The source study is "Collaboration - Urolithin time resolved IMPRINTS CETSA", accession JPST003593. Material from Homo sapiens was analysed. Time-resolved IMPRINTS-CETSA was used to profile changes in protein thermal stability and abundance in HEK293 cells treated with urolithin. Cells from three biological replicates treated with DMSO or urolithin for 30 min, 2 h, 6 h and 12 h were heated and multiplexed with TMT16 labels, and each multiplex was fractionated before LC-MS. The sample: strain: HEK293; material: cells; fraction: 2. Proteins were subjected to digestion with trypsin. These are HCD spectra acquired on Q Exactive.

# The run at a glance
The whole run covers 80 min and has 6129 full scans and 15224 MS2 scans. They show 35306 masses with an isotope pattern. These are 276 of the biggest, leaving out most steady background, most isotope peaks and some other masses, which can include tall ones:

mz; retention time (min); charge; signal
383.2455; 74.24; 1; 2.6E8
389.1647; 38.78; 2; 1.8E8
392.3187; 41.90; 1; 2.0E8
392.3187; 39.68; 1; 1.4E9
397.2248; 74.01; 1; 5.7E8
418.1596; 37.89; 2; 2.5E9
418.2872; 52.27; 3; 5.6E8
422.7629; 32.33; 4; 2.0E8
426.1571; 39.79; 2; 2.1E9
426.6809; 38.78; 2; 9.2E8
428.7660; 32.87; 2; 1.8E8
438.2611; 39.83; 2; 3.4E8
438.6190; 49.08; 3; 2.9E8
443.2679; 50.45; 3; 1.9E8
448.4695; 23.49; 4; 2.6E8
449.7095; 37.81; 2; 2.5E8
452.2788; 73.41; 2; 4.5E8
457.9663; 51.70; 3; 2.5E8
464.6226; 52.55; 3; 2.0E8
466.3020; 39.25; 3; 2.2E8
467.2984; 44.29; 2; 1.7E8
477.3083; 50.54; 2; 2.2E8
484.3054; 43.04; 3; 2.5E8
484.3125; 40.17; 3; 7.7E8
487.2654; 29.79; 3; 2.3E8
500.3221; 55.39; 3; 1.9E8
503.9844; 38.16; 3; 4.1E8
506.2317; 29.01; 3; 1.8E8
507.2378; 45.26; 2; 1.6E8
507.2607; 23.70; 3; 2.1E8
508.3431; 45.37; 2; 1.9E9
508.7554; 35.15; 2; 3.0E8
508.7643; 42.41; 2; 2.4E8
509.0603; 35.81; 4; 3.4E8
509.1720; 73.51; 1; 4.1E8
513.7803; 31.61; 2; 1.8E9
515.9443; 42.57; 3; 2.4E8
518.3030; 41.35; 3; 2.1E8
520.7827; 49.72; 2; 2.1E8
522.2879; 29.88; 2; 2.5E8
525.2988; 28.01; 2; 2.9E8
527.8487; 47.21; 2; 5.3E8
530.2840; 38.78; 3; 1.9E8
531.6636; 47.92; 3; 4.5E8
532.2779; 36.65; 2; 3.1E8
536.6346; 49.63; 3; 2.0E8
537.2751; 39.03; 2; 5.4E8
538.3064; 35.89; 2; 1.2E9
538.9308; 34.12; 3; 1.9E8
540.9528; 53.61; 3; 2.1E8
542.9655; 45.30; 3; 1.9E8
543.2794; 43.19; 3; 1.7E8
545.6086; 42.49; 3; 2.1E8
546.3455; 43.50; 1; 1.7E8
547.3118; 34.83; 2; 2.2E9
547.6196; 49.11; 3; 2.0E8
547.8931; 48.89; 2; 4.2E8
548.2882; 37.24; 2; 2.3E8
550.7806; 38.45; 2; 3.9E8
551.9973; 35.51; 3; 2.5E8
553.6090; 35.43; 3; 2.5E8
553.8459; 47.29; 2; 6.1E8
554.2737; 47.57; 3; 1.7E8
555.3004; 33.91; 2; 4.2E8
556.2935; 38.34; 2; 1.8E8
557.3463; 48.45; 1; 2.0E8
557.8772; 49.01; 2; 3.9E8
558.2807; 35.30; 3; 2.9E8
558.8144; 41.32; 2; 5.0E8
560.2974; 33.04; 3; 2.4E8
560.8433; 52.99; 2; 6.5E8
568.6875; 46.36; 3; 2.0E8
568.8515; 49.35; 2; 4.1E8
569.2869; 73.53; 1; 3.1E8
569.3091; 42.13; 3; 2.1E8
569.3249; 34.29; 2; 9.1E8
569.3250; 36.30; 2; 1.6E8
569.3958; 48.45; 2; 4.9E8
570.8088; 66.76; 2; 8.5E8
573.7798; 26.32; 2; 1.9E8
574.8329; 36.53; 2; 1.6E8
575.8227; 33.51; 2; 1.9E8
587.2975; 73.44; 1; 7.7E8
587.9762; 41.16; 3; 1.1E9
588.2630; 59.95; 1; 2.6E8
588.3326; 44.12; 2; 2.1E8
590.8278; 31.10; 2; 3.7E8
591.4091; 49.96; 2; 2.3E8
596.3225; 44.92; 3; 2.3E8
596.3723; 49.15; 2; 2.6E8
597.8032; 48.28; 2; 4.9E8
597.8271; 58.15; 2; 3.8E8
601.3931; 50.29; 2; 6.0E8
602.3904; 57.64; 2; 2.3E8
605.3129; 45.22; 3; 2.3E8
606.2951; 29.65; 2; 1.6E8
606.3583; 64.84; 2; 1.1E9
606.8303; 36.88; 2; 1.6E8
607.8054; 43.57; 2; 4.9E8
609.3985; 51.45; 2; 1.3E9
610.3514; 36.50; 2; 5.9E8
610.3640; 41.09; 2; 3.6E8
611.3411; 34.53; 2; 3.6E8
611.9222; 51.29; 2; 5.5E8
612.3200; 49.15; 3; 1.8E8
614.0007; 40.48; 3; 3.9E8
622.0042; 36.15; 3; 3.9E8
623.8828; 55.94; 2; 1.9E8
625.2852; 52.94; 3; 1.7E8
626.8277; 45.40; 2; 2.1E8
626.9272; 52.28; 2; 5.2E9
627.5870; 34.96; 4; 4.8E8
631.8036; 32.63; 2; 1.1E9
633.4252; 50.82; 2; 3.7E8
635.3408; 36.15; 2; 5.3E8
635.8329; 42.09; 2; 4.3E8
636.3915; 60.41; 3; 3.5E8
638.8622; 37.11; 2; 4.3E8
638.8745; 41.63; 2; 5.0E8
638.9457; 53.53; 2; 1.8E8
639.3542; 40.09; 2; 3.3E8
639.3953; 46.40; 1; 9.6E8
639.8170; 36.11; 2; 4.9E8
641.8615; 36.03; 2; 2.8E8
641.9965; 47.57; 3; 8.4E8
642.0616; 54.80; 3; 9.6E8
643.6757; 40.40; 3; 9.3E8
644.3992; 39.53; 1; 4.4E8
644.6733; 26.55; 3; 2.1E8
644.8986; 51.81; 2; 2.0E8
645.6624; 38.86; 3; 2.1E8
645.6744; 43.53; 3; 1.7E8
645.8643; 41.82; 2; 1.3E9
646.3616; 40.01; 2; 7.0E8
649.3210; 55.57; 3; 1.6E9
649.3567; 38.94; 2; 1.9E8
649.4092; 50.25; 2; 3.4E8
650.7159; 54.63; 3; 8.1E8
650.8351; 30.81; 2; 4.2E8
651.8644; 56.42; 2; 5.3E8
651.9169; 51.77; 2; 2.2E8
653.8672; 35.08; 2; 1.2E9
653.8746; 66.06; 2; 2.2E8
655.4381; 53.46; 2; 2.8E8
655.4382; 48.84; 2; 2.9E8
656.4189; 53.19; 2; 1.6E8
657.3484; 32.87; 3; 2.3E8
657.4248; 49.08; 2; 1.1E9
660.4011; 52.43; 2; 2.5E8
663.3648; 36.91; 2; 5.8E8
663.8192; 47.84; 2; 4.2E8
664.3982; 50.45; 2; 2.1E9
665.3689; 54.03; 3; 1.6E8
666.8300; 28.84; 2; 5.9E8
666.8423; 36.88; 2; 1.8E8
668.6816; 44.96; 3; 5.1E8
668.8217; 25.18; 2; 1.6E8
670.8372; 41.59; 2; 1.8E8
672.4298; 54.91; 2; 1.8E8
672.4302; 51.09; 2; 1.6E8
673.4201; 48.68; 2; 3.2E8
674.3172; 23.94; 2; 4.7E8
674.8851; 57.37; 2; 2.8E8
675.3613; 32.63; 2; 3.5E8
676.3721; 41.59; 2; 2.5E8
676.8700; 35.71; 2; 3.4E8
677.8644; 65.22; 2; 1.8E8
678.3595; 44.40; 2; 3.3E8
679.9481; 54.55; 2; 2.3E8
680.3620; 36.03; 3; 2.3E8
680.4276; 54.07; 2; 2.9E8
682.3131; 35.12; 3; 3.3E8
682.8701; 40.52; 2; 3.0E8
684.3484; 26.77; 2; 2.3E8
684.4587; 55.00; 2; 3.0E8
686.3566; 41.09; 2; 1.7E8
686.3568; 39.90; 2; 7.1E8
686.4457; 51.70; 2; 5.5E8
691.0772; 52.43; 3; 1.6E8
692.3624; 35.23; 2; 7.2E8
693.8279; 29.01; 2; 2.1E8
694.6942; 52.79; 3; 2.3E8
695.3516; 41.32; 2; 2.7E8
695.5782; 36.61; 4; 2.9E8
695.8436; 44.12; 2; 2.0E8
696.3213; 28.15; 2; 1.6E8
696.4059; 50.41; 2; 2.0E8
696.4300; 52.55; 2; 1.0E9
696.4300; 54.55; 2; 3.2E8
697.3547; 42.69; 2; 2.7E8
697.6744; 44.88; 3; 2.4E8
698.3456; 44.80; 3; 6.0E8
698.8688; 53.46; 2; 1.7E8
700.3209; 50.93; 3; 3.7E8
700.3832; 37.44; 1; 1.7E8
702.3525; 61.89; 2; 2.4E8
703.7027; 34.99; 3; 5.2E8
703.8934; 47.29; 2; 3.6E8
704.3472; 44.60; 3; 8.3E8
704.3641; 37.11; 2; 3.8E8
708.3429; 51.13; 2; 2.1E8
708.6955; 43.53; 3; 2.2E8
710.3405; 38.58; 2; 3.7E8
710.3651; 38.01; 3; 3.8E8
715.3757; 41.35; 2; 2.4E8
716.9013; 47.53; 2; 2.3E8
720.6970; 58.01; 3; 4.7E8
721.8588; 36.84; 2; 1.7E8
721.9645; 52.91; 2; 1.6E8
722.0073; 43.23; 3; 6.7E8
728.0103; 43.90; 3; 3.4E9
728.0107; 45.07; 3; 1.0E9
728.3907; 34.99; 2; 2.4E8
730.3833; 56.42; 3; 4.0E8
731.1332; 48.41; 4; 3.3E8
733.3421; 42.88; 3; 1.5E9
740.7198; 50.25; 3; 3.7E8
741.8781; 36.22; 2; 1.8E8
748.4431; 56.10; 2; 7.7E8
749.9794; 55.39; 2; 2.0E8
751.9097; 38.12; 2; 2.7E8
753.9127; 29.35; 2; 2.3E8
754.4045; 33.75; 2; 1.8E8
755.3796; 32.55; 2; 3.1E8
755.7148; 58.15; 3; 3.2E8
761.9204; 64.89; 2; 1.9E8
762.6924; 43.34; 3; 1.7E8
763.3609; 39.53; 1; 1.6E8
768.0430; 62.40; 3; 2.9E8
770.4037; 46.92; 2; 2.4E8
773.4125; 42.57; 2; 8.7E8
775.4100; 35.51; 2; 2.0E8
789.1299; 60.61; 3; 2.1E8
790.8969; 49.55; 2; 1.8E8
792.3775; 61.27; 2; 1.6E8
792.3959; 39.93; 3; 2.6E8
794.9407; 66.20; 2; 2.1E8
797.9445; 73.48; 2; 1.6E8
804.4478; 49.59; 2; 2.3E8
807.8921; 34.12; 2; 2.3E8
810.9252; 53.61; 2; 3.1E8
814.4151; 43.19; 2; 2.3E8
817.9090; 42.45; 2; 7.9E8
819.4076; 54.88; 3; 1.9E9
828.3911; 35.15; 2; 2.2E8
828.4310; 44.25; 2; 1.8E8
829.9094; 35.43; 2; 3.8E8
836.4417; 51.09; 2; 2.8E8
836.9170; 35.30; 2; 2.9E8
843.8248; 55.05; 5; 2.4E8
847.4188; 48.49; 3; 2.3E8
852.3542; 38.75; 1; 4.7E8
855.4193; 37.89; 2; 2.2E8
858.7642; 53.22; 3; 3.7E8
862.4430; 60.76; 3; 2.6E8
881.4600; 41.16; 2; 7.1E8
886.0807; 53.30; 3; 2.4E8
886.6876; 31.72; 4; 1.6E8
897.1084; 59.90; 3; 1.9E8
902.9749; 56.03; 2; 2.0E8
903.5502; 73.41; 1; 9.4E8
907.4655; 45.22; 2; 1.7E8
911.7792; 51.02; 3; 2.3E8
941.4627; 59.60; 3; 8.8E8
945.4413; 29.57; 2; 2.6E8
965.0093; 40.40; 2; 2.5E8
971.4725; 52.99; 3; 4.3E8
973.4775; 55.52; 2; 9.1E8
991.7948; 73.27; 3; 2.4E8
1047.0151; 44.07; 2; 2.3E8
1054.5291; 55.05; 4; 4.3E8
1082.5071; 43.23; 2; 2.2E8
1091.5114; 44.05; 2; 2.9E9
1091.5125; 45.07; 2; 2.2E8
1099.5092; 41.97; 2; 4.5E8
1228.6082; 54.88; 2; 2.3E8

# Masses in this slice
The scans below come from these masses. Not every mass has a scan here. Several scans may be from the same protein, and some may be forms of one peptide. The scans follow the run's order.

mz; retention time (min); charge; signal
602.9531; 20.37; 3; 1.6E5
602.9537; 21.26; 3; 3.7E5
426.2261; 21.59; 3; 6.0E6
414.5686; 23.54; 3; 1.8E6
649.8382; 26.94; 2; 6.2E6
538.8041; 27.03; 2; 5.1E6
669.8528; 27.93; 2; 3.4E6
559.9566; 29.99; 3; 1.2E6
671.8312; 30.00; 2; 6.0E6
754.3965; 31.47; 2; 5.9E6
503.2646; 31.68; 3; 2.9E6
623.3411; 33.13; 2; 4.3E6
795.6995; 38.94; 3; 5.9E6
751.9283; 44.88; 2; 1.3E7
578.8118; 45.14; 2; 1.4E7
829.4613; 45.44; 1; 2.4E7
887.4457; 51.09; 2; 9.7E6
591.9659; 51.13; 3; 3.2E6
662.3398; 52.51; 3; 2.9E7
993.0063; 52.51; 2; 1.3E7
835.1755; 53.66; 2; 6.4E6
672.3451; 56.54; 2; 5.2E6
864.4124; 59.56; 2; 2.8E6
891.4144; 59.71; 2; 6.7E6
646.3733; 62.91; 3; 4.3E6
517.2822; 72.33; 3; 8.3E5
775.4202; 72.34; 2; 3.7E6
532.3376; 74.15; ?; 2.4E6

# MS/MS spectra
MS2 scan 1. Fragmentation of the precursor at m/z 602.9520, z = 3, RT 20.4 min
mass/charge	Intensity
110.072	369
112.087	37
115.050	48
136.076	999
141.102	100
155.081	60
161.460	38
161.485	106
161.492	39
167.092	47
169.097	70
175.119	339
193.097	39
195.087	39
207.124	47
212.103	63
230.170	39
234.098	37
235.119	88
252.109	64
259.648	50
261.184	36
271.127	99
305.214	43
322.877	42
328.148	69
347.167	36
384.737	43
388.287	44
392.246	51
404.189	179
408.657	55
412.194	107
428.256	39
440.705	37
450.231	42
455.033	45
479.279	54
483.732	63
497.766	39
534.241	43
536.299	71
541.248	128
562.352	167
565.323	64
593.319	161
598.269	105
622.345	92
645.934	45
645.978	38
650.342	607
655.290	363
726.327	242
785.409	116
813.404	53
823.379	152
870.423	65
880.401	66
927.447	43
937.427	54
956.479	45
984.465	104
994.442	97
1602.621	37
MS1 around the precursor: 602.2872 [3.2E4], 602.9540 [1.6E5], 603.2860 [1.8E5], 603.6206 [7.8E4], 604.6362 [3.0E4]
Ion assignments: Imm-H at 110.072; Imm-R-NH3 at 112.087; int. GG at 115.050; Imm-Y at 136.076; int. PA-CO at 141.102; int. GP at 155.081; int. GH-CO at 167.092; int. PA at 169.097; y1 at 175.119; int. GH at 195.087; int. GGP at 212.103; int. GGH at 252.109; y5++ at 271.127; cleaved tag at 305.214; y7++ at 328.148; y3 at 347.167; b1 at 392.246; y4 at 404.189; y9++ at 412.194; y10++ at 440.705; b2 at 479.279; b3 at 536.299; y5 at 541.248; a4 at 565.323; b4 at 593.319; y6 at 598.269; a5 at 622.345; b5 at 650.342; y7 at 655.290; y8 at 726.327; a6 at 785.409; b6 at 813.404; y9 at 823.379; b7 at 870.423; y10 at 880.401; b8 at 927.447; y11 at 937.427; a9 at 956.479; b9 at 984.465; y12 at 994.442
Proposed sequence: [TMTpro]-SSGGGYGGGPAGGHGGN[Deamidated]R
Reliability: good, 95%
Other possibilities: none found

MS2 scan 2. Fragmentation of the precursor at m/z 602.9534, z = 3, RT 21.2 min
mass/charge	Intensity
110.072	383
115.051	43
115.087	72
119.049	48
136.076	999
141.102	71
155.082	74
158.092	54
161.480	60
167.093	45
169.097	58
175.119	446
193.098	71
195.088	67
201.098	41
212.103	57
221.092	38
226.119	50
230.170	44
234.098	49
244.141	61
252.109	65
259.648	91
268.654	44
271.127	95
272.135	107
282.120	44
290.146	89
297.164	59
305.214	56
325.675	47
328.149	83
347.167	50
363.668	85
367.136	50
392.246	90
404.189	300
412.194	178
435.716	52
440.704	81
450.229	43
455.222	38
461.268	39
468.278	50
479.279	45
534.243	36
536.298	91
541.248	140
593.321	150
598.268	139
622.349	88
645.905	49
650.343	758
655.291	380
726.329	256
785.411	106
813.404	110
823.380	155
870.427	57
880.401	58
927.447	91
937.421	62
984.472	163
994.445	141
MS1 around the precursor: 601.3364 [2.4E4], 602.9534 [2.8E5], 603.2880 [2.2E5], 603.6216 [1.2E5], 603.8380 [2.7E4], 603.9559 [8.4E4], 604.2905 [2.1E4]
Same precursor as scan 1. The peaks in common include scan 1's y7++, y8, y9, y9++, y10, y10++, y11 and y12.
Ion assignments: Imm-H at 110.072; int. GG at 115.051; Imm-Y at 136.076; int. PA-CO at 141.102; int. GP at 155.082; y1-NH3 at 158.092; int. GH-CO at 167.093; int. PA at 169.097; y1 at 175.119; int. GY-CO at 193.098; int. GH at 195.088; int. GGP at 212.103; int. GY at 221.092; int. GPA at 226.119; int. GGH at 252.109; y5++ at 271.127; y2-H2O at 272.135; y2 at 290.146; cleaved tag at 305.214; y7++ at 328.149; y3 at 347.167; y8++ at 363.668; int. HGGN[Deamidated] at 367.136; b1 at 392.246; y4 at 404.189; y9++ at 412.194; y10++ at 440.704; b2-H2O at 461.268; b2 at 479.279; b3 at 536.298; y5 at 541.248; b4 at 593.321; y6 at 598.268; a5 at 622.349; b5 at 650.343; y7 at 655.291; y8 at 726.329; a6 at 785.411; b6 at 813.404; y9 at 823.380; b7 at 870.427; y10 at 880.401; b8 at 927.447; y11 at 937.421; b9 at 984.472; y12 at 994.445
Proposed sequence: [TMTpro]-SSGGGYGGGPAGGHGGN[Deamidated]R
Reliability: firm, 98%
Other possibilities: none found

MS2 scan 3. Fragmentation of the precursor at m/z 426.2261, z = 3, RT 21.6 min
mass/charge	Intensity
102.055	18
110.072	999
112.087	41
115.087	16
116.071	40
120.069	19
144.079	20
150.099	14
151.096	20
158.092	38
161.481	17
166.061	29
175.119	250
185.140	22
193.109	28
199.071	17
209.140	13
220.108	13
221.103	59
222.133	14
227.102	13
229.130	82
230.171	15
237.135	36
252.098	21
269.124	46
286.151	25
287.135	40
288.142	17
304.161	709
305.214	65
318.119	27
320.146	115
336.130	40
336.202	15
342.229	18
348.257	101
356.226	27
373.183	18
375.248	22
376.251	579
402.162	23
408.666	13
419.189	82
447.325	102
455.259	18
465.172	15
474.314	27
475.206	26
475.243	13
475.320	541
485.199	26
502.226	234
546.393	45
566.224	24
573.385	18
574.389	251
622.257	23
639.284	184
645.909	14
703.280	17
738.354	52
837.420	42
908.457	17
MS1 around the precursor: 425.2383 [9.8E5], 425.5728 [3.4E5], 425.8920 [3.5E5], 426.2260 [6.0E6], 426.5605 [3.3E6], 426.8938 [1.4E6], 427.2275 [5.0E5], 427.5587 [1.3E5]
Ion assignments: Imm-E at 102.055; Imm-H at 110.072; Imm-R-NH3 at 112.087; y1-NH3 at 158.092; y1 at 175.119; int. VH-CO at 209.140; int. VH at 237.135; y2-H2O at 286.151; y2-NH3 at 287.135; y2 at 304.161; cleaved tag at 305.214; int. VVH at 336.202; a1 at 348.257; b4++ at 356.226; b1 at 376.251; y3-NH3 at 402.162; y3 at 419.189; a2 at 447.325; b2 at 475.320; y4-CH4SO at 502.226; a3 at 546.393; y4 at 566.224; b3 at 574.389; y5-CH4SO at 639.284; y5 at 703.280; y6-CH4SO at 738.354; y7-CH4SO at 837.420
Proposed sequence: [TMTpro]-AVVHM[Oxidation]DER
Reliability: firm, 99%
Other possibilities: none found

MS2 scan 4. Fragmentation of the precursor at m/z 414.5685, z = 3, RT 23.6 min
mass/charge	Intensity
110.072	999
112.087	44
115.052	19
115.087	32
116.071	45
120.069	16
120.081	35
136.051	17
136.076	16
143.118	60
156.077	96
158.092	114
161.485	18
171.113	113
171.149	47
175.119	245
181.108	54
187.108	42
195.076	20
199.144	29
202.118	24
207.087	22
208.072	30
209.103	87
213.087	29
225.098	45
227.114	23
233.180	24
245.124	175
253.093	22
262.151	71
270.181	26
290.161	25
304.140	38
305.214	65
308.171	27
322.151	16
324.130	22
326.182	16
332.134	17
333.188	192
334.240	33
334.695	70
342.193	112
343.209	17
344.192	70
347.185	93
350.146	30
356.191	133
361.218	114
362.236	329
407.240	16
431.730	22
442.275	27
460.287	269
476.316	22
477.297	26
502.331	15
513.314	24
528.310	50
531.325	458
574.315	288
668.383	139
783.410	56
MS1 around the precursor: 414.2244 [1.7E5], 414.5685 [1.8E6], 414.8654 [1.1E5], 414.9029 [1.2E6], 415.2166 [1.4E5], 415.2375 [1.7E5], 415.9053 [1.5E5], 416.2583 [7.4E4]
Ion assignments: Imm-H at 110.072; Imm-R-NH3 at 112.087; int. AV-CO at 143.118; y1-NH3 at 158.092; int. AV at 171.113; int. VV-CO at 171.149; y1 at 175.119; int. HA-CO at 181.108; int. VS at 187.108; int. VV at 199.144; int. HA at 209.103; int. PN[Deamidated] at 213.087; int. N[Deamidated]H-CO at 225.098; y2-NH3 at 245.124; int. N[Deamidated]H at 253.093; y2 at 262.151; int. AVV at 270.181; cleaved tag at 305.214; int. HAV at 308.171; int. N[Deamidated]HA at 324.130; y6-NH3++ at 326.182; a1 at 334.240; y6++ at 334.695; y3-H2O at 343.209; y3-NH3 at 344.192; b4-H2O++ at 347.185; int. PN[Deamidated]H at 350.146; b4++ at 356.191; y3 at 361.218; b1 at 362.236; int. HAVV at 407.240; y8-H2O++ at 431.730; y4-H2O at 442.275; y4 at 460.287; y5-H2O at 513.314; y5 at 531.325; b3 at 574.315; y6 at 668.383; y7 at 783.410
Proposed sequence: [TMTpro]-GPN[Deamidated]HAVVSR
Reliability: firm, 99%
Other possibilities: none found

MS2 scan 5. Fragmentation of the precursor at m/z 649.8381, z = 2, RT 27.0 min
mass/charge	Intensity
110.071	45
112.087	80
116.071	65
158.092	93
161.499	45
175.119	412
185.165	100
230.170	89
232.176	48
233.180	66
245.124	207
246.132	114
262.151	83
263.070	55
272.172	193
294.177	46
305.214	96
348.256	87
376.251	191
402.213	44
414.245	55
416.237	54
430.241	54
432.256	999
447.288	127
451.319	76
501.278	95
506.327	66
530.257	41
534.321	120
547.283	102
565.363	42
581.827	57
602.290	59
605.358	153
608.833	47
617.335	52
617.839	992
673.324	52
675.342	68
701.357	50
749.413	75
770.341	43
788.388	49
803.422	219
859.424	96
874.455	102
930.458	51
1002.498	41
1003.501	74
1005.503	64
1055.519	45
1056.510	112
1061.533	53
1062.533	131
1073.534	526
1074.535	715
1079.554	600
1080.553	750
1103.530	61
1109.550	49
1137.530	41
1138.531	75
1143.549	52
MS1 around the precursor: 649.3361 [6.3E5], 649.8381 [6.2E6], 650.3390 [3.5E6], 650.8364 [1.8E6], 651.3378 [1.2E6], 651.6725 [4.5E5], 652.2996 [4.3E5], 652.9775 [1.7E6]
Ion assignments: Imm-R-NH3 at 112.087; y1-NH3 at 158.092; y1 at 175.119; y2-NH3 at 245.124; y2 at 262.151; cleaved tag at 305.214; a1 at 348.256; b1 at 376.251; y4-H2O at 414.245; y4 at 432.256; b2 at 447.288; a3 at 506.327; y5-NH3 at 530.257; b3 at 534.321; y5 at 547.283; b4 at 605.358; precursor-CH4SO++ at 617.839; y7-CH4SO at 701.357; y8-CH4SO at 788.388; b6-CH4SO at 803.422; y9-CH4SO at 859.424; b7-CH4SO at 874.455
Proposed sequence: [TMTpro]-AASAM[Oxidation]DAVSR
Reliability: firm, 99%
Other possibilities: none found

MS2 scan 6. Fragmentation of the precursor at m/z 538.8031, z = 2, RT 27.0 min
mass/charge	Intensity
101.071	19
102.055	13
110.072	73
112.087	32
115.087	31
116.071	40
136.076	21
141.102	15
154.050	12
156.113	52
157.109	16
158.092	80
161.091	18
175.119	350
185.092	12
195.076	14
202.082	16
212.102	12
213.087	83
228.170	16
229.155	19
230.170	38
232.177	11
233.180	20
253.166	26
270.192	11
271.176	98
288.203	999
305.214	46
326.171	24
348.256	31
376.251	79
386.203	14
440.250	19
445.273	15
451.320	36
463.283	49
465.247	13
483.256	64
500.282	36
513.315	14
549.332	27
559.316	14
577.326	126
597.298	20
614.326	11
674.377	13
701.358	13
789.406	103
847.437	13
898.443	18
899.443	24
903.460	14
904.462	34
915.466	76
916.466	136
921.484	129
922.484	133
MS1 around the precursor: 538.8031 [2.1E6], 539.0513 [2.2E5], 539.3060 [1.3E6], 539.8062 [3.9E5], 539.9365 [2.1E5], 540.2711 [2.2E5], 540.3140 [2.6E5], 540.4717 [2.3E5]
Ion assignments: Imm-R-NH3 at 112.087; y1-H2O at 157.109; y1-NH3 at 158.092; y1 at 175.119; int. PD-CO at 185.092; int. SN at 202.082; int. NP at 212.102; int. PD at 213.087; y2-H2O at 270.192; y2-NH3 at 271.176; y2 at 288.203; cleaved tag at 305.214; int. PDL at 326.171; a1 at 348.256; b1 at 376.251; y3-NH3 at 386.203; b2-H2O at 445.273; b2 at 463.283; y4-NH3 at 483.256; y4 at 500.282; a3 at 549.332; b3-H2O at 559.316; b3 at 577.326; y5-NH3 at 597.298; y5 at 614.326; b4 at 674.377; y6 at 701.358; b5 at 789.406
Proposed sequence: [TMTpro]-ASNPDLR
Reliability: firm, 99%
Other possibilities: none found

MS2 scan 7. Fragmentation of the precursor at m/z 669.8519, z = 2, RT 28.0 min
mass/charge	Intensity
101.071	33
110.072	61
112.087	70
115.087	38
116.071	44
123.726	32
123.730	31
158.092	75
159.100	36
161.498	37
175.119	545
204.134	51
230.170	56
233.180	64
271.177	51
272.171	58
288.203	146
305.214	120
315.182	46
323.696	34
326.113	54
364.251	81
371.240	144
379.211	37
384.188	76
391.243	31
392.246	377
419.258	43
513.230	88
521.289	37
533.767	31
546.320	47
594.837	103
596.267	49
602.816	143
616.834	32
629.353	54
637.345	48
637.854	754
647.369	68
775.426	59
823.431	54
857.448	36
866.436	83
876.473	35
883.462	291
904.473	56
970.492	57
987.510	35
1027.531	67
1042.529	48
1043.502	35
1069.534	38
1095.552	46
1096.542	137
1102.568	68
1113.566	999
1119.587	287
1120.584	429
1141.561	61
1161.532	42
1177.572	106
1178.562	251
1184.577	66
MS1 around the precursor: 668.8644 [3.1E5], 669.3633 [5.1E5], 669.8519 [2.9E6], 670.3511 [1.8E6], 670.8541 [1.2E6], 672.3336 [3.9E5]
Ion assignments: Imm-Q at 101.071; Imm-R-NH3 at 112.087; y1-NH3 at 158.092; y1 at 175.119; y2-NH3 at 271.177; y2 at 288.203; cleaved tag at 305.214; a1 at 364.251; y3-CH4SO at 371.240; int. PGTQ at 384.188; b1 at 392.246; int. PGTQE at 513.230; b3 at 546.320; b4-H2O at 629.353; precursor-CH4SO++ at 637.854; b4 at 647.369; b5 at 775.426; a6 at 876.473; y8-CH4SO at 883.462; b6 at 904.473; b7-CH4SO at 987.510
Proposed sequence: [TMTpro]-SPGTQEM[Oxidation]LR
Reliability: firm, 99%
Other possibilities: none found

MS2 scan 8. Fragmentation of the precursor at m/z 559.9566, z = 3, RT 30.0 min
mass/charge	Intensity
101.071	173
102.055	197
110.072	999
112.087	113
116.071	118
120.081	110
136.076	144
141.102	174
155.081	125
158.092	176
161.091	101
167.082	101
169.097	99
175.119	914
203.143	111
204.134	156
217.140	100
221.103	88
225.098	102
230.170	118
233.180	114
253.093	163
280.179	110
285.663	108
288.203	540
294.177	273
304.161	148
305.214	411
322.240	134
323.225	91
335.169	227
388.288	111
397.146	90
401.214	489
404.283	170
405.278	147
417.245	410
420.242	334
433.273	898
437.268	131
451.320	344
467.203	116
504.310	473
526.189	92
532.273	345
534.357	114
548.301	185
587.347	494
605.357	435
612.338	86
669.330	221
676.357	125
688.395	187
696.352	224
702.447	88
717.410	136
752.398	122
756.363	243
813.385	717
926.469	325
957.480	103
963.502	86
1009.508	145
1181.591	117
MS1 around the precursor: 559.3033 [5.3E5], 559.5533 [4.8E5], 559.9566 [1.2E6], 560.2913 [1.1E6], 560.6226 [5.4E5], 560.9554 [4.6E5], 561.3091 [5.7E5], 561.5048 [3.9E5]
Ion assignments: Imm-Q at 101.071; Imm-E at 102.055; Imm-H at 110.072; Imm-R-NH3 at 112.087; y1-NH3 at 158.092; y1 at 175.119; int. SH at 225.098; int. HD at 253.093; y2 at 288.203; cleaved tag at 305.214; y5++ at 335.169; int. GSHD at 397.146; a1 at 405.278; y3 at 417.245; b1 at 433.273; b2 at 504.310; y4 at 532.273; b3-H2O at 587.347; b3 at 605.357; y5 at 669.330; b4-CH4SO at 688.395; b4 at 752.398; y6 at 756.363; y7 at 813.385; y8 at 926.469; y9-CH4SO at 1009.508; y11-CH4SO at 1181.591
Proposed sequence: [TMTpro]-QATM[Oxidation]LGSHDELR
Reliability: firm, 99%
Other possibilities: none found

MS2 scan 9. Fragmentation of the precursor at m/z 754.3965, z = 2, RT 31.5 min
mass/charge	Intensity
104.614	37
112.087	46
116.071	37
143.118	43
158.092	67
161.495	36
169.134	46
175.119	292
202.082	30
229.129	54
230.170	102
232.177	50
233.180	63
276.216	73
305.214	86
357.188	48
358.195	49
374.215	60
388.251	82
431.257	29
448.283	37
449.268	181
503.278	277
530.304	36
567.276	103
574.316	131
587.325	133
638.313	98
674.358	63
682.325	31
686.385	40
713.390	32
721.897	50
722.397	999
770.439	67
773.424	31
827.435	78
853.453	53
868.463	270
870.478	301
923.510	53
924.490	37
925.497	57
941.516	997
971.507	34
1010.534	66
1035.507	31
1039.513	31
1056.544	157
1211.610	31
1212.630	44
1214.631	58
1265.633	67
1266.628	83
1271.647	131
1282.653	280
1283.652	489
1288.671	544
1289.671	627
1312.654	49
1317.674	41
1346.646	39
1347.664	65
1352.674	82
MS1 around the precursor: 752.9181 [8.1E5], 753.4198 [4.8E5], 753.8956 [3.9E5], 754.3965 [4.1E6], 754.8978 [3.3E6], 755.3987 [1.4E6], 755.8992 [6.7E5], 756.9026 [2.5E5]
Ion assignments: Imm-R-NH3 at 112.087; y1-NH3 at 158.092; y1 at 175.119; int. SGG at 202.082; y2-NH3 at 229.129; cleaved tag at 305.214; y4-NH3 at 357.188; y4 at 374.215; b2-CH4SO at 503.278; y6 at 530.304; b2 at 567.276; b3-CH4SO at 574.316; y7 at 587.325; b3 at 638.313; y8 at 674.358; precursor-CH4SO++ at 722.397; b5-CH4SO at 770.439; y9 at 773.424; y10-NH3 at 853.453; y10 at 870.478; y11-H2O at 923.510; y11-NH3 at 924.490; y11 at 941.516; b8-CH4SO at 971.507; b8 at 1035.507; y12-NH3 at 1039.513; y12 at 1056.544
Proposed sequence: [TMTpro]-M[Oxidation]DAPVSGGVGAAR
Reliability: firm, 99%
Other possibilities: none found

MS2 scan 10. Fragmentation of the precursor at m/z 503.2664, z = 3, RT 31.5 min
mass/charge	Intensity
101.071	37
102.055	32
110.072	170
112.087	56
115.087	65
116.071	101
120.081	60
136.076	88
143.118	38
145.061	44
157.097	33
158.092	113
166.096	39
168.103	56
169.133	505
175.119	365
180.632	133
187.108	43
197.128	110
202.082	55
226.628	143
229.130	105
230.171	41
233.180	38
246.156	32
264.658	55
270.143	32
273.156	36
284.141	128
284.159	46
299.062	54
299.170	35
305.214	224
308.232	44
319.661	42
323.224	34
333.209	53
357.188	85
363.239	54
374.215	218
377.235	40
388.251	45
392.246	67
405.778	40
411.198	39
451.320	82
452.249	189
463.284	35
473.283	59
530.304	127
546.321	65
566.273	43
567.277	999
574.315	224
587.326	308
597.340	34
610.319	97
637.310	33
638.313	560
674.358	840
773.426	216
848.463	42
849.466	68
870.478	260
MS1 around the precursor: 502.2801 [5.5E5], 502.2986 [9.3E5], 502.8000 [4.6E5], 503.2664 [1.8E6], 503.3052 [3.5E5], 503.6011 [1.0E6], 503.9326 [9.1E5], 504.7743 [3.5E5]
Same neutral mass as scan 9, at another charge and at about the same time. Recurring here: scan 9's b3, y1, y4, y6, y7, y8, y9 and y10.
Ion assignments: Imm-R-NH3 at 112.087; int. SG at 145.061; int. GV at 157.097; y1-NH3 at 158.092; int. PV-CO at 169.133; y1 at 175.119; int. VS at 187.108; int. PV at 197.128; int. SGG at 202.082; y2-NH3 at 229.130; y2 at 246.156; int. PVS at 284.159; int. VGAA at 299.170; cleaved tag at 305.214; y4-NH3 at 357.188; y4 at 374.215; b1 at 452.249; y5 at 473.283; y6 at 530.304; b2 at 567.277; b3-CH4SO at 574.315; y7 at 587.326; a3 at 610.319; b3 at 638.313; y8 at 674.358; y9 at 773.426; y10 at 870.478
Proposed sequence: [TMTpro]-M[Oxidation]DAPVSGGVGAAR
Reliability: firm, 99%
Other possibilities: none found

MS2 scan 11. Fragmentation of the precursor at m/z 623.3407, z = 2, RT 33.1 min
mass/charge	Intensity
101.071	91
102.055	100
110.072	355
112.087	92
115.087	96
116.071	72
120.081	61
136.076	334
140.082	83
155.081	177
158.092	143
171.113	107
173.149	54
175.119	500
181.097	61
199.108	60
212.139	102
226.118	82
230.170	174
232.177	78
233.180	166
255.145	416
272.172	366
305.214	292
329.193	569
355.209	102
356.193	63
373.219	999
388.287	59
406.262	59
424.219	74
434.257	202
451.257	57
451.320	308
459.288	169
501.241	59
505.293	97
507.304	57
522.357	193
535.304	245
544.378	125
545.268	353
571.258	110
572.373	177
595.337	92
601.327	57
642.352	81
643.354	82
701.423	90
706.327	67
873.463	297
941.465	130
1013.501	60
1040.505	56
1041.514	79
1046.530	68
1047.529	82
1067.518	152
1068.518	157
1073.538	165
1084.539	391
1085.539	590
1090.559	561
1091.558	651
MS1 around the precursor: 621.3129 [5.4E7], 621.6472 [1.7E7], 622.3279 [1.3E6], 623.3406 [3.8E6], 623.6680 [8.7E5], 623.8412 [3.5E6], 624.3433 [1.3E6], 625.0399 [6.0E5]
Ion assignments: Imm-E at 102.055; Imm-R-NH3 at 112.087; y1-NH3 at 158.092; y1 at 175.119; y2-NH3 at 255.145; y2 at 272.172; cleaved tag at 305.214; y3-H2O at 355.209; y3-NH3 at 356.193; y3 at 373.219; b2 at 459.288; a3 at 544.378; y5 at 545.268; b3 at 572.373; b6 at 873.463
Proposed sequence: [TMTpro]-PGIEGDTPR
Reliability: firm, 99%
Other possibilities: none found

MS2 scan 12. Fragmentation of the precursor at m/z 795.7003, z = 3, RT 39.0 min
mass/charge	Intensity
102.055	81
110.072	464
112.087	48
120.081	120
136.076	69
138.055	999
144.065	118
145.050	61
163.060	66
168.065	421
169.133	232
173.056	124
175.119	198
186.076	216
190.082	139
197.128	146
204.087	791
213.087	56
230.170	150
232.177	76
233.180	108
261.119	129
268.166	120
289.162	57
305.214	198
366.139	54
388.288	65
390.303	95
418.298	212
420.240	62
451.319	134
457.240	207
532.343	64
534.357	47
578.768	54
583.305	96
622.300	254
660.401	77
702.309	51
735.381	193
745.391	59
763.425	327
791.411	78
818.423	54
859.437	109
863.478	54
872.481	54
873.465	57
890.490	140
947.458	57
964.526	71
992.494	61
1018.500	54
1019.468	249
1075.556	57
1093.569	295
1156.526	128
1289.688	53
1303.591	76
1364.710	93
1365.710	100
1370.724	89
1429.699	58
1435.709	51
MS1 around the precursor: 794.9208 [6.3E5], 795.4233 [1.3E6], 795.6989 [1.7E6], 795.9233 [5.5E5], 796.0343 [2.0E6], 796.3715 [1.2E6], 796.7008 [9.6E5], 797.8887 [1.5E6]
Ion assignments: Imm-E at 102.055; Imm-H at 110.072; Imm-R-NH3 at 112.087; Imm-F at 120.081; y1 at 175.119; y2 at 289.162; cleaved tag at 305.214; b1 at 420.240; int. QTQV at 457.240; y9++ at 578.768; b3 at 622.300; b4 at 735.381; y6 at 745.391; b5-CH4SO at 818.423; y7 at 859.437; b6-CH4SO at 947.458; b7-CH4SO at 1018.500; y8 at 1019.468; y9 at 1156.526; y10 at 1303.591
Proposed sequence: [TMTpro]-DSDLM[Oxidation]EAFHC[Carbamidomethyl]NQTQVNR
Reliability: firm, 99%
Other possibilities: none found

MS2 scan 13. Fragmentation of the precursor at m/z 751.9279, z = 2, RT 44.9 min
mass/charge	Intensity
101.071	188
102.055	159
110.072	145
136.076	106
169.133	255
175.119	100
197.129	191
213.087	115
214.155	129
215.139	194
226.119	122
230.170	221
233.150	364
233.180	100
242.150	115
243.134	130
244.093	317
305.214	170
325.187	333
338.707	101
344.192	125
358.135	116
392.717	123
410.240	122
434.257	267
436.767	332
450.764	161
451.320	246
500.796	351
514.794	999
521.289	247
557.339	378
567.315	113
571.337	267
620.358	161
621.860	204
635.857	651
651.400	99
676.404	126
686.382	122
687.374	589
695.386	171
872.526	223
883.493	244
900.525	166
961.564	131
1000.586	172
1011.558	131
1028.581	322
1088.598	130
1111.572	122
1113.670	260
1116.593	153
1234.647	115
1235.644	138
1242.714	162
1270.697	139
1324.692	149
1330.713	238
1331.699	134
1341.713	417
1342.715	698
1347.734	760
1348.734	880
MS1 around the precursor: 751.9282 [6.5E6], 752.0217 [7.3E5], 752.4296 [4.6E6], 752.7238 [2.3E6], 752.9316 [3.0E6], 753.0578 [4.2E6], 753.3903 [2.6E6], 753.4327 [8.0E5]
Ion assignments: Imm-Q at 101.071; Imm-E at 102.055; y2-H2O at 215.139; y2 at 233.150; cleaved tag at 305.214; int. PVQ at 325.187; b5++ at 450.764; b6++ at 514.794; int. PVQLE at 567.315; b7++ at 571.337; b8++ at 635.857; a3 at 676.404; b9++ at 686.382; b3-NH3 at 687.374; a5 at 872.526; b5-NH3 at 883.493; b5 at 900.525; a6 at 1000.586; b6-NH3 at 1011.558; b6 at 1028.581; a8 at 1242.714; b8 at 1270.697
Proposed sequence: [TMTpro]-NREPVQLETL
Reliability: firm, 98%
Other possibilities: none found

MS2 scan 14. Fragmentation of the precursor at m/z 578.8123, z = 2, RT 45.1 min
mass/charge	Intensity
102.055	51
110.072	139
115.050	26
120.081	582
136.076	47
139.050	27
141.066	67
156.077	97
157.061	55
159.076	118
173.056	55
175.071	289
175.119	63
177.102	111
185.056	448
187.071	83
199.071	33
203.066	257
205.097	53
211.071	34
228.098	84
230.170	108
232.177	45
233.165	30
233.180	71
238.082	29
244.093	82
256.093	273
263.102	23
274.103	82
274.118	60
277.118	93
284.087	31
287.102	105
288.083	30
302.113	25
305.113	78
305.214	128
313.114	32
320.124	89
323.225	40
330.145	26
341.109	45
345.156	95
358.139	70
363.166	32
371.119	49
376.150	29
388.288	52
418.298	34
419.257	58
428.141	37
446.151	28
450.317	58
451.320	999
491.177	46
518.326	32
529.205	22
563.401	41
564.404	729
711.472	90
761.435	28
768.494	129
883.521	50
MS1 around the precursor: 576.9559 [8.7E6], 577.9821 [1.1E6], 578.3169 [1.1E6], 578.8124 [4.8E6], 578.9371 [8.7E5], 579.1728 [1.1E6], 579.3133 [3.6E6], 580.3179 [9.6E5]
Ion assignments: Imm-F at 120.081; int. SA-H2O at 141.066; int. SA at 159.076; int. DG at 173.056; a2 at 175.071; int. GF-CO at 177.102; b2-H2O at 185.056; int. AD at 187.071; b2 at 203.066; int. GF at 205.097; int. ADG at 244.093; b3-H2O at 256.093; b3 at 274.103; cleaved tag at 305.214; int. DGF at 320.124; b4-H2O at 371.119; b5-H2O at 428.141; b5 at 446.151; y1 at 451.320; y2 at 564.404; y3 at 711.472; y4 at 768.494; y5 at 883.521
Proposed sequence: DSADGFLK[TMTpro]
Reliability: firm, 99%
Other possibilities: none found

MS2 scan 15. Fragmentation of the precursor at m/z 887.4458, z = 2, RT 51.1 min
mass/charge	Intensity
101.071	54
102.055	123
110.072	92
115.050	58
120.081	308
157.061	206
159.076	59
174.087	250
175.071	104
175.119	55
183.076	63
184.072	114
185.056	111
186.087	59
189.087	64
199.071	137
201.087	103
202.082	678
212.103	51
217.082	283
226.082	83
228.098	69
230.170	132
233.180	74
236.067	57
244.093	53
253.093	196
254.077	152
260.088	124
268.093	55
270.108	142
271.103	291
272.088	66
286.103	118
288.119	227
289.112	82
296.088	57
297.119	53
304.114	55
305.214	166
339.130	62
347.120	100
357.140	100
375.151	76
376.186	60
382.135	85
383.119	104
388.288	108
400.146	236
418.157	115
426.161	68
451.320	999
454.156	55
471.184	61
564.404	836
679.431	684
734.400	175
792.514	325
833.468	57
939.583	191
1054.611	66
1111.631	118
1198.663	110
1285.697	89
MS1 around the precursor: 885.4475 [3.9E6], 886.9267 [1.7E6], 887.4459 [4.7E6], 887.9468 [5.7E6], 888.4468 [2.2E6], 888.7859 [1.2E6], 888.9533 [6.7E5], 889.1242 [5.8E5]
Ion assignments: Imm-E at 102.055; Imm-F at 120.081; int. SS-H2O at 157.061; int. AS at 159.076; a2 at 174.087; int. SS at 175.071; int. EA-H2O at 183.076; b2-H2O at 184.072; b2-NH3 at 185.056; int. SE-CO at 189.087; int. SE-H2O at 199.071; int. EA at 201.087; b2 at 202.082; int. SE at 217.082; int. SGD at 260.088; int. SEA-H2O at 270.108; b3-H2O at 271.103; b3-NH3 at 272.088; int. SSE-H2O at 286.103; int. SEA at 288.119; b3 at 289.112; int. SSE at 304.114; cleaved tag at 305.214; int. SSGD at 347.120; int. SSEA at 375.151; int. DFL at 376.186; b4-H2O at 400.146; b4 at 418.157; y1 at 451.320; b5-H2O at 471.184; y2 at 564.404; y3 at 679.431; y4 at 792.514; y5 at 939.583; y6 at 1054.611; y7 at 1111.631; y8 at 1198.663; y9 at 1285.697
Proposed sequence: NSSEASSGDFLDLK[TMTpro]
Reliability: firm, 99%
Other possibilities: none found

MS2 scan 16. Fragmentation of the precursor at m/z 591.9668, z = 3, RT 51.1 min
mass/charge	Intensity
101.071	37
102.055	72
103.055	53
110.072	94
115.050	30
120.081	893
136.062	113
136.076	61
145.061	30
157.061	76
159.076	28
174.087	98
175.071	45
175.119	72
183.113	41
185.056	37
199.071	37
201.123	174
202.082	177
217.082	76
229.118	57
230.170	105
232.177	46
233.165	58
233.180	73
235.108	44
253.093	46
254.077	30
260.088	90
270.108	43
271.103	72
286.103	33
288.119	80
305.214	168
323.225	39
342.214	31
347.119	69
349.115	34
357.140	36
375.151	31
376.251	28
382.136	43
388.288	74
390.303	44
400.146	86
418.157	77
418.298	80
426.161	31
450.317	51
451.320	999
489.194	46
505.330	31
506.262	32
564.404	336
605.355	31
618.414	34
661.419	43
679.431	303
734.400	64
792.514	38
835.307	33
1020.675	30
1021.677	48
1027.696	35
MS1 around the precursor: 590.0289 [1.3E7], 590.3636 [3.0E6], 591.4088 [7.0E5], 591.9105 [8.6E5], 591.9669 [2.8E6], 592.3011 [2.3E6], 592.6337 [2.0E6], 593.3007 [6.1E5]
The same neutral mass as scan 15, in a different charge state and at about the same time. Shared peaks include scan 15's b2, b4, y1, y2, y3 and y4.
Ion assignments: Imm-E at 102.055; Imm-F at 120.081; int. SG at 145.061; int. SS-H2O at 157.061; int. AS at 159.076; a2 at 174.087; int. SS at 175.071; b2-NH3 at 185.056; int. SE-H2O at 199.071; int. LD-CO at 201.123; b2 at 202.082; int. SE at 217.082; int. LD at 229.118; int. SGD at 260.088; int. SEA-H2O at 270.108; b3-H2O at 271.103; int. SEA at 288.119; cleaved tag at 305.214; int. SSGD at 347.119; int. SSEA at 375.151; b4-H2O at 400.146; b4 at 418.157; y1 at 451.320; b5 at 489.194; y2 at 564.404; y3-H2O at 661.419; y3 at 679.431; y4 at 792.514; b9 at 835.307
Proposed sequence: NSSEASSGDFLDLK[TMTpro]
Reliability: firm, 99%
Other possibilities: none found

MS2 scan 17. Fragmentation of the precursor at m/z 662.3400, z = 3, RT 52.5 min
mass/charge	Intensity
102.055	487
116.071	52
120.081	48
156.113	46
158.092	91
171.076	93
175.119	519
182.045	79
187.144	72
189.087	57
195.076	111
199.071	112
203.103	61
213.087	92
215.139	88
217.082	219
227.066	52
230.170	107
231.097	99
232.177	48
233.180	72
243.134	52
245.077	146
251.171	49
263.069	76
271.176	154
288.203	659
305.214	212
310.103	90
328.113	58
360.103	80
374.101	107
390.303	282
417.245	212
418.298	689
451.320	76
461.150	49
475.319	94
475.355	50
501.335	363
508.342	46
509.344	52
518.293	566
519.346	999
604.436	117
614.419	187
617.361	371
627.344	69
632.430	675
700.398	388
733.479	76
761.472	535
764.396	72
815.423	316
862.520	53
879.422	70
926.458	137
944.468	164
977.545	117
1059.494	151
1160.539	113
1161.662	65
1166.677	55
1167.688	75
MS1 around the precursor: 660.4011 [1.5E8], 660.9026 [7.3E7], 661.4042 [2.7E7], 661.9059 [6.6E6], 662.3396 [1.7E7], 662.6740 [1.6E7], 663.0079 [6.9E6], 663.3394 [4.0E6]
Ion assignments: Imm-E at 102.055; y1-NH3 at 158.092; y1 at 175.119; int. TL-CO at 187.144; int. TD-CO at 189.087; int. TD-H2O at 199.071; int. ET-CO at 203.103; int. ET-H2O at 213.087; int. TL at 215.139; int. TD at 217.082; int. DE-H2O at 227.066; int. ET at 231.097; int. LE at 243.134; int. DE at 245.077; int. DM[Oxidation] at 263.069; y2-NH3 at 271.176; y2 at 288.203; cleaved tag at 305.214; int. DED at 360.103; a1 at 390.303; y3 at 417.245; b1 at 418.298; int. TDED at 461.150; b2-H2O at 501.335; y4 at 518.293; b2 at 519.346; a3 at 604.436; b3-H2O at 614.419; y5 at 617.361; b3 at 632.430; y6-CH4SO at 700.398; a4 at 733.479; b4 at 761.472; y6 at 764.396; y7-CH4SO at 815.423; b5 at 862.520; y7 at 879.422; y8-CH4SO at 944.468; b6 at 977.545; y9-CH4SO at 1059.494; y10-CH4SO at 1160.539
Proposed sequence: [TMTpro]-ITLETDEDM[Oxidation]VTEIR
Reliability: firm, 99%
Other possibilities: none found

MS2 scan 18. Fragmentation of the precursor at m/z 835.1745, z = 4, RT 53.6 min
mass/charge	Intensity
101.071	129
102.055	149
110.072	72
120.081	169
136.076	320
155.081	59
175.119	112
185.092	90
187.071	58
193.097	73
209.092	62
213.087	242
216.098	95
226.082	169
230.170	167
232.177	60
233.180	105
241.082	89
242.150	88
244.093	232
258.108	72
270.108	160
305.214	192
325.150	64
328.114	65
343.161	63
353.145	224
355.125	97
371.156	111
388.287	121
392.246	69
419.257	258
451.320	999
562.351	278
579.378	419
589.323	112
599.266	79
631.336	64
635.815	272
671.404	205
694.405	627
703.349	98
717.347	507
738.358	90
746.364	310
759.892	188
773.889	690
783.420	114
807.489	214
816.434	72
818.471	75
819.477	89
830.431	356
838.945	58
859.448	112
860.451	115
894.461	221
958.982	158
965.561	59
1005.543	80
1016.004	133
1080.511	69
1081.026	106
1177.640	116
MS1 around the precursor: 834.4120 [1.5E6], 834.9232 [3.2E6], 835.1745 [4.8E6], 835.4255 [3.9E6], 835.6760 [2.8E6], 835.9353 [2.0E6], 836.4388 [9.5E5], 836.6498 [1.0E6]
Ion assignments: Imm-Q at 101.071; Imm-E at 102.055; Imm-Y at 136.076; int. PD-CO at 185.092; int. PD at 213.087; int. EN-CO at 216.098; int. EN-H2O at 226.082; int. LQ at 242.150; int. EN at 244.093; int. QE at 258.108; int. PDG at 270.108; cleaved tag at 305.214; int. PDGT at 371.156; b1 at 392.246; y1 at 451.320; y2-NH3 at 562.351; y2 at 579.378; y8++ at 589.323; int. PDGTLD at 599.266; b8++ at 635.815; y3 at 694.405; b9++ at 717.347; b10++ at 773.889; b4 at 783.420; y4 at 807.489; b11++ at 830.431; b12++ at 894.461; b13++ at 958.982; y6 at 965.561; b14++ at 1016.004; y8 at 1177.640
Proposed sequence: [TMTpro]-SYIDRDSEYLLQENEPDGTLDQK[TMTpro] as its M+1 isotope
Reliability: firm, 99%
Other possibilities: none found

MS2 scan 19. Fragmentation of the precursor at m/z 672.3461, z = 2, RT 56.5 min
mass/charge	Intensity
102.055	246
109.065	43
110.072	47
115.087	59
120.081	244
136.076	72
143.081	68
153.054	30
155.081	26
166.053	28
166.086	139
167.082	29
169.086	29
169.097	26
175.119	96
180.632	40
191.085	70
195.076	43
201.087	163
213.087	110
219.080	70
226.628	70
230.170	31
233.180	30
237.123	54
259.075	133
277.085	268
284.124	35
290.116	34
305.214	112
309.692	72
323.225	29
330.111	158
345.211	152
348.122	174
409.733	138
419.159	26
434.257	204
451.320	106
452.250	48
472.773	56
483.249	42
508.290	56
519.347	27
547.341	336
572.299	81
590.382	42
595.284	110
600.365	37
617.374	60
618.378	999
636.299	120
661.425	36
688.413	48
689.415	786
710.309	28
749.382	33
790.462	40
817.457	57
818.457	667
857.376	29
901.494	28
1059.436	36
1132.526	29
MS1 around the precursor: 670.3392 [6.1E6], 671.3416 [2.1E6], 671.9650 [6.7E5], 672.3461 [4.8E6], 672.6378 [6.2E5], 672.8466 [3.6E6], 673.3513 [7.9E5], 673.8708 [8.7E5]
Ion assignments: Imm-E at 102.055; int. AA-CO at 115.087; Imm-F at 120.081; int. AA at 143.081; y1 at 166.086; int. M[Oxidation]A-CO at 191.085; int. AE at 201.087; int. M[Oxidation]A at 219.080; y2 at 237.123; int. EM[Oxidation]-H2O at 259.075; int. EM[Oxidation] at 277.085; int. M[Oxidation]AA at 290.116; cleaved tag at 305.214; int. AEM[Oxidation]-H2O at 330.111; int. AEM[Oxidation] at 348.122; int. AAEM[Oxidation] at 419.159; b1 at 434.257; a2 at 519.347; b2 at 547.341; a3 at 590.382; b3-H2O at 600.365; b3 at 618.378; a4 at 661.425; b4 at 689.415; a5 at 790.462; b5 at 818.457; b6-CH4SO at 901.494
Proposed sequence: [TMTpro]-ELAAEM[Oxidation]AAAF
Reliability: firm, 99%
Other possibilities: none found

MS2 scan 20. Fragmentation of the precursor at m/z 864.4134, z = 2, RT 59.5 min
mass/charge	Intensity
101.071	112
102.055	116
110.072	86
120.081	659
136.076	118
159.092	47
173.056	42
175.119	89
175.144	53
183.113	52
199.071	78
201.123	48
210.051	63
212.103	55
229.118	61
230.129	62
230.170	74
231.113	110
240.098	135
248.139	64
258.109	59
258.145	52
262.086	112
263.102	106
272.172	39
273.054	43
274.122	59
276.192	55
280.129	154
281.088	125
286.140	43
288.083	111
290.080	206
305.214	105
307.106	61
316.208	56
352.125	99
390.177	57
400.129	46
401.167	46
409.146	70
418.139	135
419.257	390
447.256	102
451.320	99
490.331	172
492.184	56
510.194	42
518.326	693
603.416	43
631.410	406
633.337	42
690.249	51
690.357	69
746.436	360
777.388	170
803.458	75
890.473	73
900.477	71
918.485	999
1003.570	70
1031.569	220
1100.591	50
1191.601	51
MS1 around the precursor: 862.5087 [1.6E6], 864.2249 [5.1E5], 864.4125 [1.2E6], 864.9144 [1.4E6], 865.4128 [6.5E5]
Ion assignments: Imm-Q at 101.071; Imm-E at 102.055; Imm-F at 120.081; int. DG at 173.056; int. ID-CO at 201.123; int. ID at 229.118; int. EQ-H2O at 240.098; int. EQ at 258.109; int. C[Carbamidomethyl]E-CO at 262.086; y2-NH3 at 263.102; int. LC[Carbamidomethyl] at 274.122; y2 at 280.129; int. IDG at 286.140; int. DGD at 288.083; int. C[Carbamidomethyl]E at 290.080; cleaved tag at 305.214; y3-H2O at 390.177; int. C[Carbamidomethyl]EQ-H2O at 400.129; int. IDGD at 401.167; int. C[Carbamidomethyl]EQ at 418.139; b1 at 419.257; a2 at 490.331; b2 at 518.326; a3 at 603.416; b3 at 631.410; b4 at 746.436; b5 at 803.458; b6-H2O at 900.477; b6 at 918.485; a7 at 1003.570; b7 at 1031.569; b8 at 1191.601
Proposed sequence: [TMTpro]-NVIDGDLC[Carbamidomethyl]EQFN
Reliability: firm, 99%
Other possibilities: none found

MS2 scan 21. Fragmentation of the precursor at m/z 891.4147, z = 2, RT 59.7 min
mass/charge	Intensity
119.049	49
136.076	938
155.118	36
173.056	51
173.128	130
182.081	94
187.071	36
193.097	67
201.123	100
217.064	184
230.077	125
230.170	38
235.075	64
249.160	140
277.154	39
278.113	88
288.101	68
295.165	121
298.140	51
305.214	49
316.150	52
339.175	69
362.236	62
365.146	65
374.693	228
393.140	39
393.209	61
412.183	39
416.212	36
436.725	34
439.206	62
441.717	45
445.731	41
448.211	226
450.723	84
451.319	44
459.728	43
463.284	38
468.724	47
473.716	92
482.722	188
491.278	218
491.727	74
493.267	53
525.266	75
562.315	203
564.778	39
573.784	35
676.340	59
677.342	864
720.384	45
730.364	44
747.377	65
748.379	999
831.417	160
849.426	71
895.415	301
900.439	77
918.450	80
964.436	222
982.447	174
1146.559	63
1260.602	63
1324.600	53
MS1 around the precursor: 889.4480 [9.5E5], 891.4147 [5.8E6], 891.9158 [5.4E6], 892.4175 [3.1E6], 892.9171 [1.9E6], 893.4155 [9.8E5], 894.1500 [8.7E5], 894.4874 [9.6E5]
Ion assignments: Imm-Y at 136.076; int. DG at 173.056; int. SL-CO at 173.128; y1 at 182.081; int. AD at 187.071; int. SL at 201.123; int. M[Oxidation]S-H2O at 217.064; int. DGG at 230.077; int. M[Oxidation]S at 235.075; y2-H2O at 277.154; int. GGY at 278.113; y2 at 295.165; int. SLD-H2O at 298.140; cleaved tag at 305.214; int. SLD at 316.150; b1 at 362.236; int. DGGY at 393.140; a2 at 463.284; b2 at 491.278; b3 at 562.315; b4 at 677.342; a5 at 720.384; b5-H2O at 730.364; b5 at 748.379; b6-CH4SO at 831.417; b6 at 895.415; b7-CH4SO at 918.450; b7-H2O at 964.436; b7 at 982.447; b9-CH4SO at 1146.559; b11-CH4SO at 1260.602; b11 at 1324.600
Proposed sequence: [TMTpro]-GEADAM[Oxidation]SLDGGYLY
Reliability: firm, 99%
Other possibilities: none found

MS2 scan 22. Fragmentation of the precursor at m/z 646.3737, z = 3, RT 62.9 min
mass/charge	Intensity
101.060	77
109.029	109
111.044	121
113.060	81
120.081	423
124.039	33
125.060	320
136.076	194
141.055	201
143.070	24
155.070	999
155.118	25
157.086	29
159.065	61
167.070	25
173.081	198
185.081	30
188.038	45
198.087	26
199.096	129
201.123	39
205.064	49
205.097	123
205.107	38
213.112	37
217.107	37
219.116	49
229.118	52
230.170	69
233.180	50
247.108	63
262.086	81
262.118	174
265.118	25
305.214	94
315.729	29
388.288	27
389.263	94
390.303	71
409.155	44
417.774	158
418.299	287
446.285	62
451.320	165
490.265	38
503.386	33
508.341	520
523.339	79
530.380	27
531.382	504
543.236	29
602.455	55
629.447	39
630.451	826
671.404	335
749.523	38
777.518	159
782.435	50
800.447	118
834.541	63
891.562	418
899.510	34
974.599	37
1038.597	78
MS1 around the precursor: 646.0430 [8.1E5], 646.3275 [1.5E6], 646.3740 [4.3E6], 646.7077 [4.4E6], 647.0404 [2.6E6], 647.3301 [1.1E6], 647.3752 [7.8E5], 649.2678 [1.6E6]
Ion assignments: Imm-F at 120.081; Imm-Y at 136.076; int. VE-CO at 201.123; int. GM[Oxidation] at 205.064; int. FG at 205.097; int. VE at 229.118; int. GGM[Oxidation] at 262.086; int. FGG at 262.118; cleaved tag at 305.214; a1 at 390.303; int. FGGM[Oxidation] at 409.155; b1 at 418.299; y1 at 451.320; a2 at 503.386; y2 at 508.341; b2 at 531.382; a3 at 602.455; b3 at 630.451; y3 at 671.404; a4 at 749.523; b4 at 777.518; y4-H2O at 782.435; y4 at 800.447; b5 at 834.541; b6 at 891.562; y5 at 899.510; b7-CH4SO at 974.599; b7 at 1038.597
Proposed sequence: [TMTpro]-LLVFGGM[Oxidation]VEYGK[TMTpro]
Reliability: firm, 99%
Other possibilities: none found

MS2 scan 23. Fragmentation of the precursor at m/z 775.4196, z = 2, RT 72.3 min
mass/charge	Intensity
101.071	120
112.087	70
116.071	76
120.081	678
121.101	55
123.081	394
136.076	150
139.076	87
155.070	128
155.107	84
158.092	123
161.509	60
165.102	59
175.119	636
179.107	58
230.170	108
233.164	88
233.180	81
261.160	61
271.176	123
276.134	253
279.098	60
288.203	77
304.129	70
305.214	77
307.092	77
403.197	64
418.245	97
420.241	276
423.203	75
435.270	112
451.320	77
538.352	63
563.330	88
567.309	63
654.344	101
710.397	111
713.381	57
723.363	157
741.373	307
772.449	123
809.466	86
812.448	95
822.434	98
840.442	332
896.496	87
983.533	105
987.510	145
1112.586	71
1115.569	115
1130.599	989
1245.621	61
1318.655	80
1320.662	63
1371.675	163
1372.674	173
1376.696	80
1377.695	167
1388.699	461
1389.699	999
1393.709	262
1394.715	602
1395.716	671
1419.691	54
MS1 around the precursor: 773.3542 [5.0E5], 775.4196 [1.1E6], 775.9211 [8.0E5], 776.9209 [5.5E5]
Ion assignments: Imm-Q at 101.071; Imm-R-NH3 at 112.087; Imm-F at 120.081; y1-NH3 at 158.092; y1 at 175.119; int. FL-CO at 233.164; int. FL at 261.160; y2-NH3 at 271.176; int. FQ at 276.134; y2 at 288.203; cleaved tag at 305.214; y3-NH3 at 418.245; b1 at 420.241; int. FQF at 423.203; y3 at 435.270; y4 at 563.330; b2 at 567.309; b3 at 654.344; y5 at 710.397; a4 at 713.381; b4-H2O at 723.363; b4 at 741.373; y6 at 809.466; a5 at 812.448; b5-H2O at 822.434; b5 at 840.442; y7 at 896.496; y8 at 983.533; b6 at 987.510; y9-H2O at 1112.586; b7 at 1115.569; y9 at 1130.599; b8-NH3 at 1245.621
Proposed sequence: [TMTpro]-DFSSVFQFLR
Reliability: firm, 99%
Other possibilities: none found

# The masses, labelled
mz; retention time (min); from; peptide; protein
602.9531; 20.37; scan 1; [TMTpro]-SSGGGYGGGPAGGHGGN[Deamidated]R; DHX36
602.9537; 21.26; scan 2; [TMTpro]-SSGGGYGGGPAGGHGGN[Deamidated]R; DHX36
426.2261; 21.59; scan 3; [TMTpro]-AVVHM[Oxidation]DER; DHX36
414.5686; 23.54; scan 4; [TMTpro]-GPN[Deamidated]HAVVSR; TF of Bos taurus, a contaminant
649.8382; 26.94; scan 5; [TMTpro]-AASAM[Oxidation]DAVSR; PPP6R2
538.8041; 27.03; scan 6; [TMTpro]-ASNPDLR; TNIK (or a close relative)
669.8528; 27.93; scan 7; [TMTpro]-SPGTQEM[Oxidation]LR; POLR1A
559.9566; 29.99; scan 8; [TMTpro]-QATM[Oxidation]LGSHDELR; POLR1A
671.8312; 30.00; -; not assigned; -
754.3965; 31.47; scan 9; [TMTpro]-M[Oxidation]DAPVSGGVGAAR; HIBADH
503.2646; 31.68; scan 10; [TMTpro]-M[Oxidation]DAPVSGGVGAAR; HIBADH
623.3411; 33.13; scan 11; [TMTpro]-PGIEGDTPR; DPYSL3
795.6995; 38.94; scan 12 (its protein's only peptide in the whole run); [TMTpro]-DSDLM[Oxidation]EAFHC[Carbamidomethyl]NQTQVNR; RAD1 (rests on one peptide)
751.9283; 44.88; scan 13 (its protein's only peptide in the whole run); [TMTpro]-NREPVQLETL; SNRPD1 (rests on one peptide)
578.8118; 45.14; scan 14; DSADGFLK[TMTpro]; TF of Bos taurus, a contaminant
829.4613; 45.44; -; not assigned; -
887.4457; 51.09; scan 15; NSSEASSGDFLDLK[TMTpro]; JPT1
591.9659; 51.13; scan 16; NSSEASSGDFLDLK[TMTpro]; JPT1
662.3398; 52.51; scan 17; [TMTpro]-ITLETDEDM[Oxidation]VTEIR; SF3B3
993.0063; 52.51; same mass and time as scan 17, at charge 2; [TMTpro]-ITLETDEDM[Oxidation]VTEIR; SF3B3
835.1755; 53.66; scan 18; [TMTpro]-SYIDRDSEYLLQENEPDGTLDQK[TMTpro] as its M+1 isotope; DHX36
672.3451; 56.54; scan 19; [TMTpro]-ELAAEM[Oxidation]AAAF; SF3B3
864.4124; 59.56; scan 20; [TMTpro]-NVIDGDLC[Carbamidomethyl]EQFN; SF3B3
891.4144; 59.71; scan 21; [TMTpro]-GEADAM[Oxidation]SLDGGYLY; TF of Bos taurus, a contaminant
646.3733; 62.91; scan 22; [TMTpro]-LLVFGGM[Oxidation]VEYGK[TMTpro]; HCFC1
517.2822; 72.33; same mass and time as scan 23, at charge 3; [TMTpro]-DFSSVFQFLR; HIBADH
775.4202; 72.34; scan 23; [TMTpro]-DFSSVFQFLR; HIBADH
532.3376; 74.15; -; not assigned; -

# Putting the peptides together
- Scans 1, 2, 3 and 18: 3 peptides of ATP-dependent DNA/RNA helicase DHX36 (DHX36, Q9H2U1). These scans cover residues 17-34, 83-90 and 161-183 of its 1008 residues.
- Scans 4, 14 and 21: 3 peptides of Serotransferrin (TF, Q29443, Bos taurus), a common contaminant. These scans cover residues 320-327, 406-419 and 608-616 of its 704 residues.
- Scans 7 and 8: 2 peptides of DNA-directed RNA polymerase I subunit RPA1 (POLR1A, O95602). These scans cover residues 1114-1122 and 1683-1694 of its 1720 residues.
- Scans 9, 10 and 23: 2 peptides of 3-hydroxyisobutyrate dehydrogenase, mitochondrial (HIBADH, P31937). These scans cover residues 155-167 and 322-331 of its 336 residues.
- Scans 17, 19 and 20: 3 peptides of Splicing factor 3B subunit 3 (SF3B3, Q15393). These scans cover residues 313-326, 833-842 and 1172-1183 of its 1217 residues.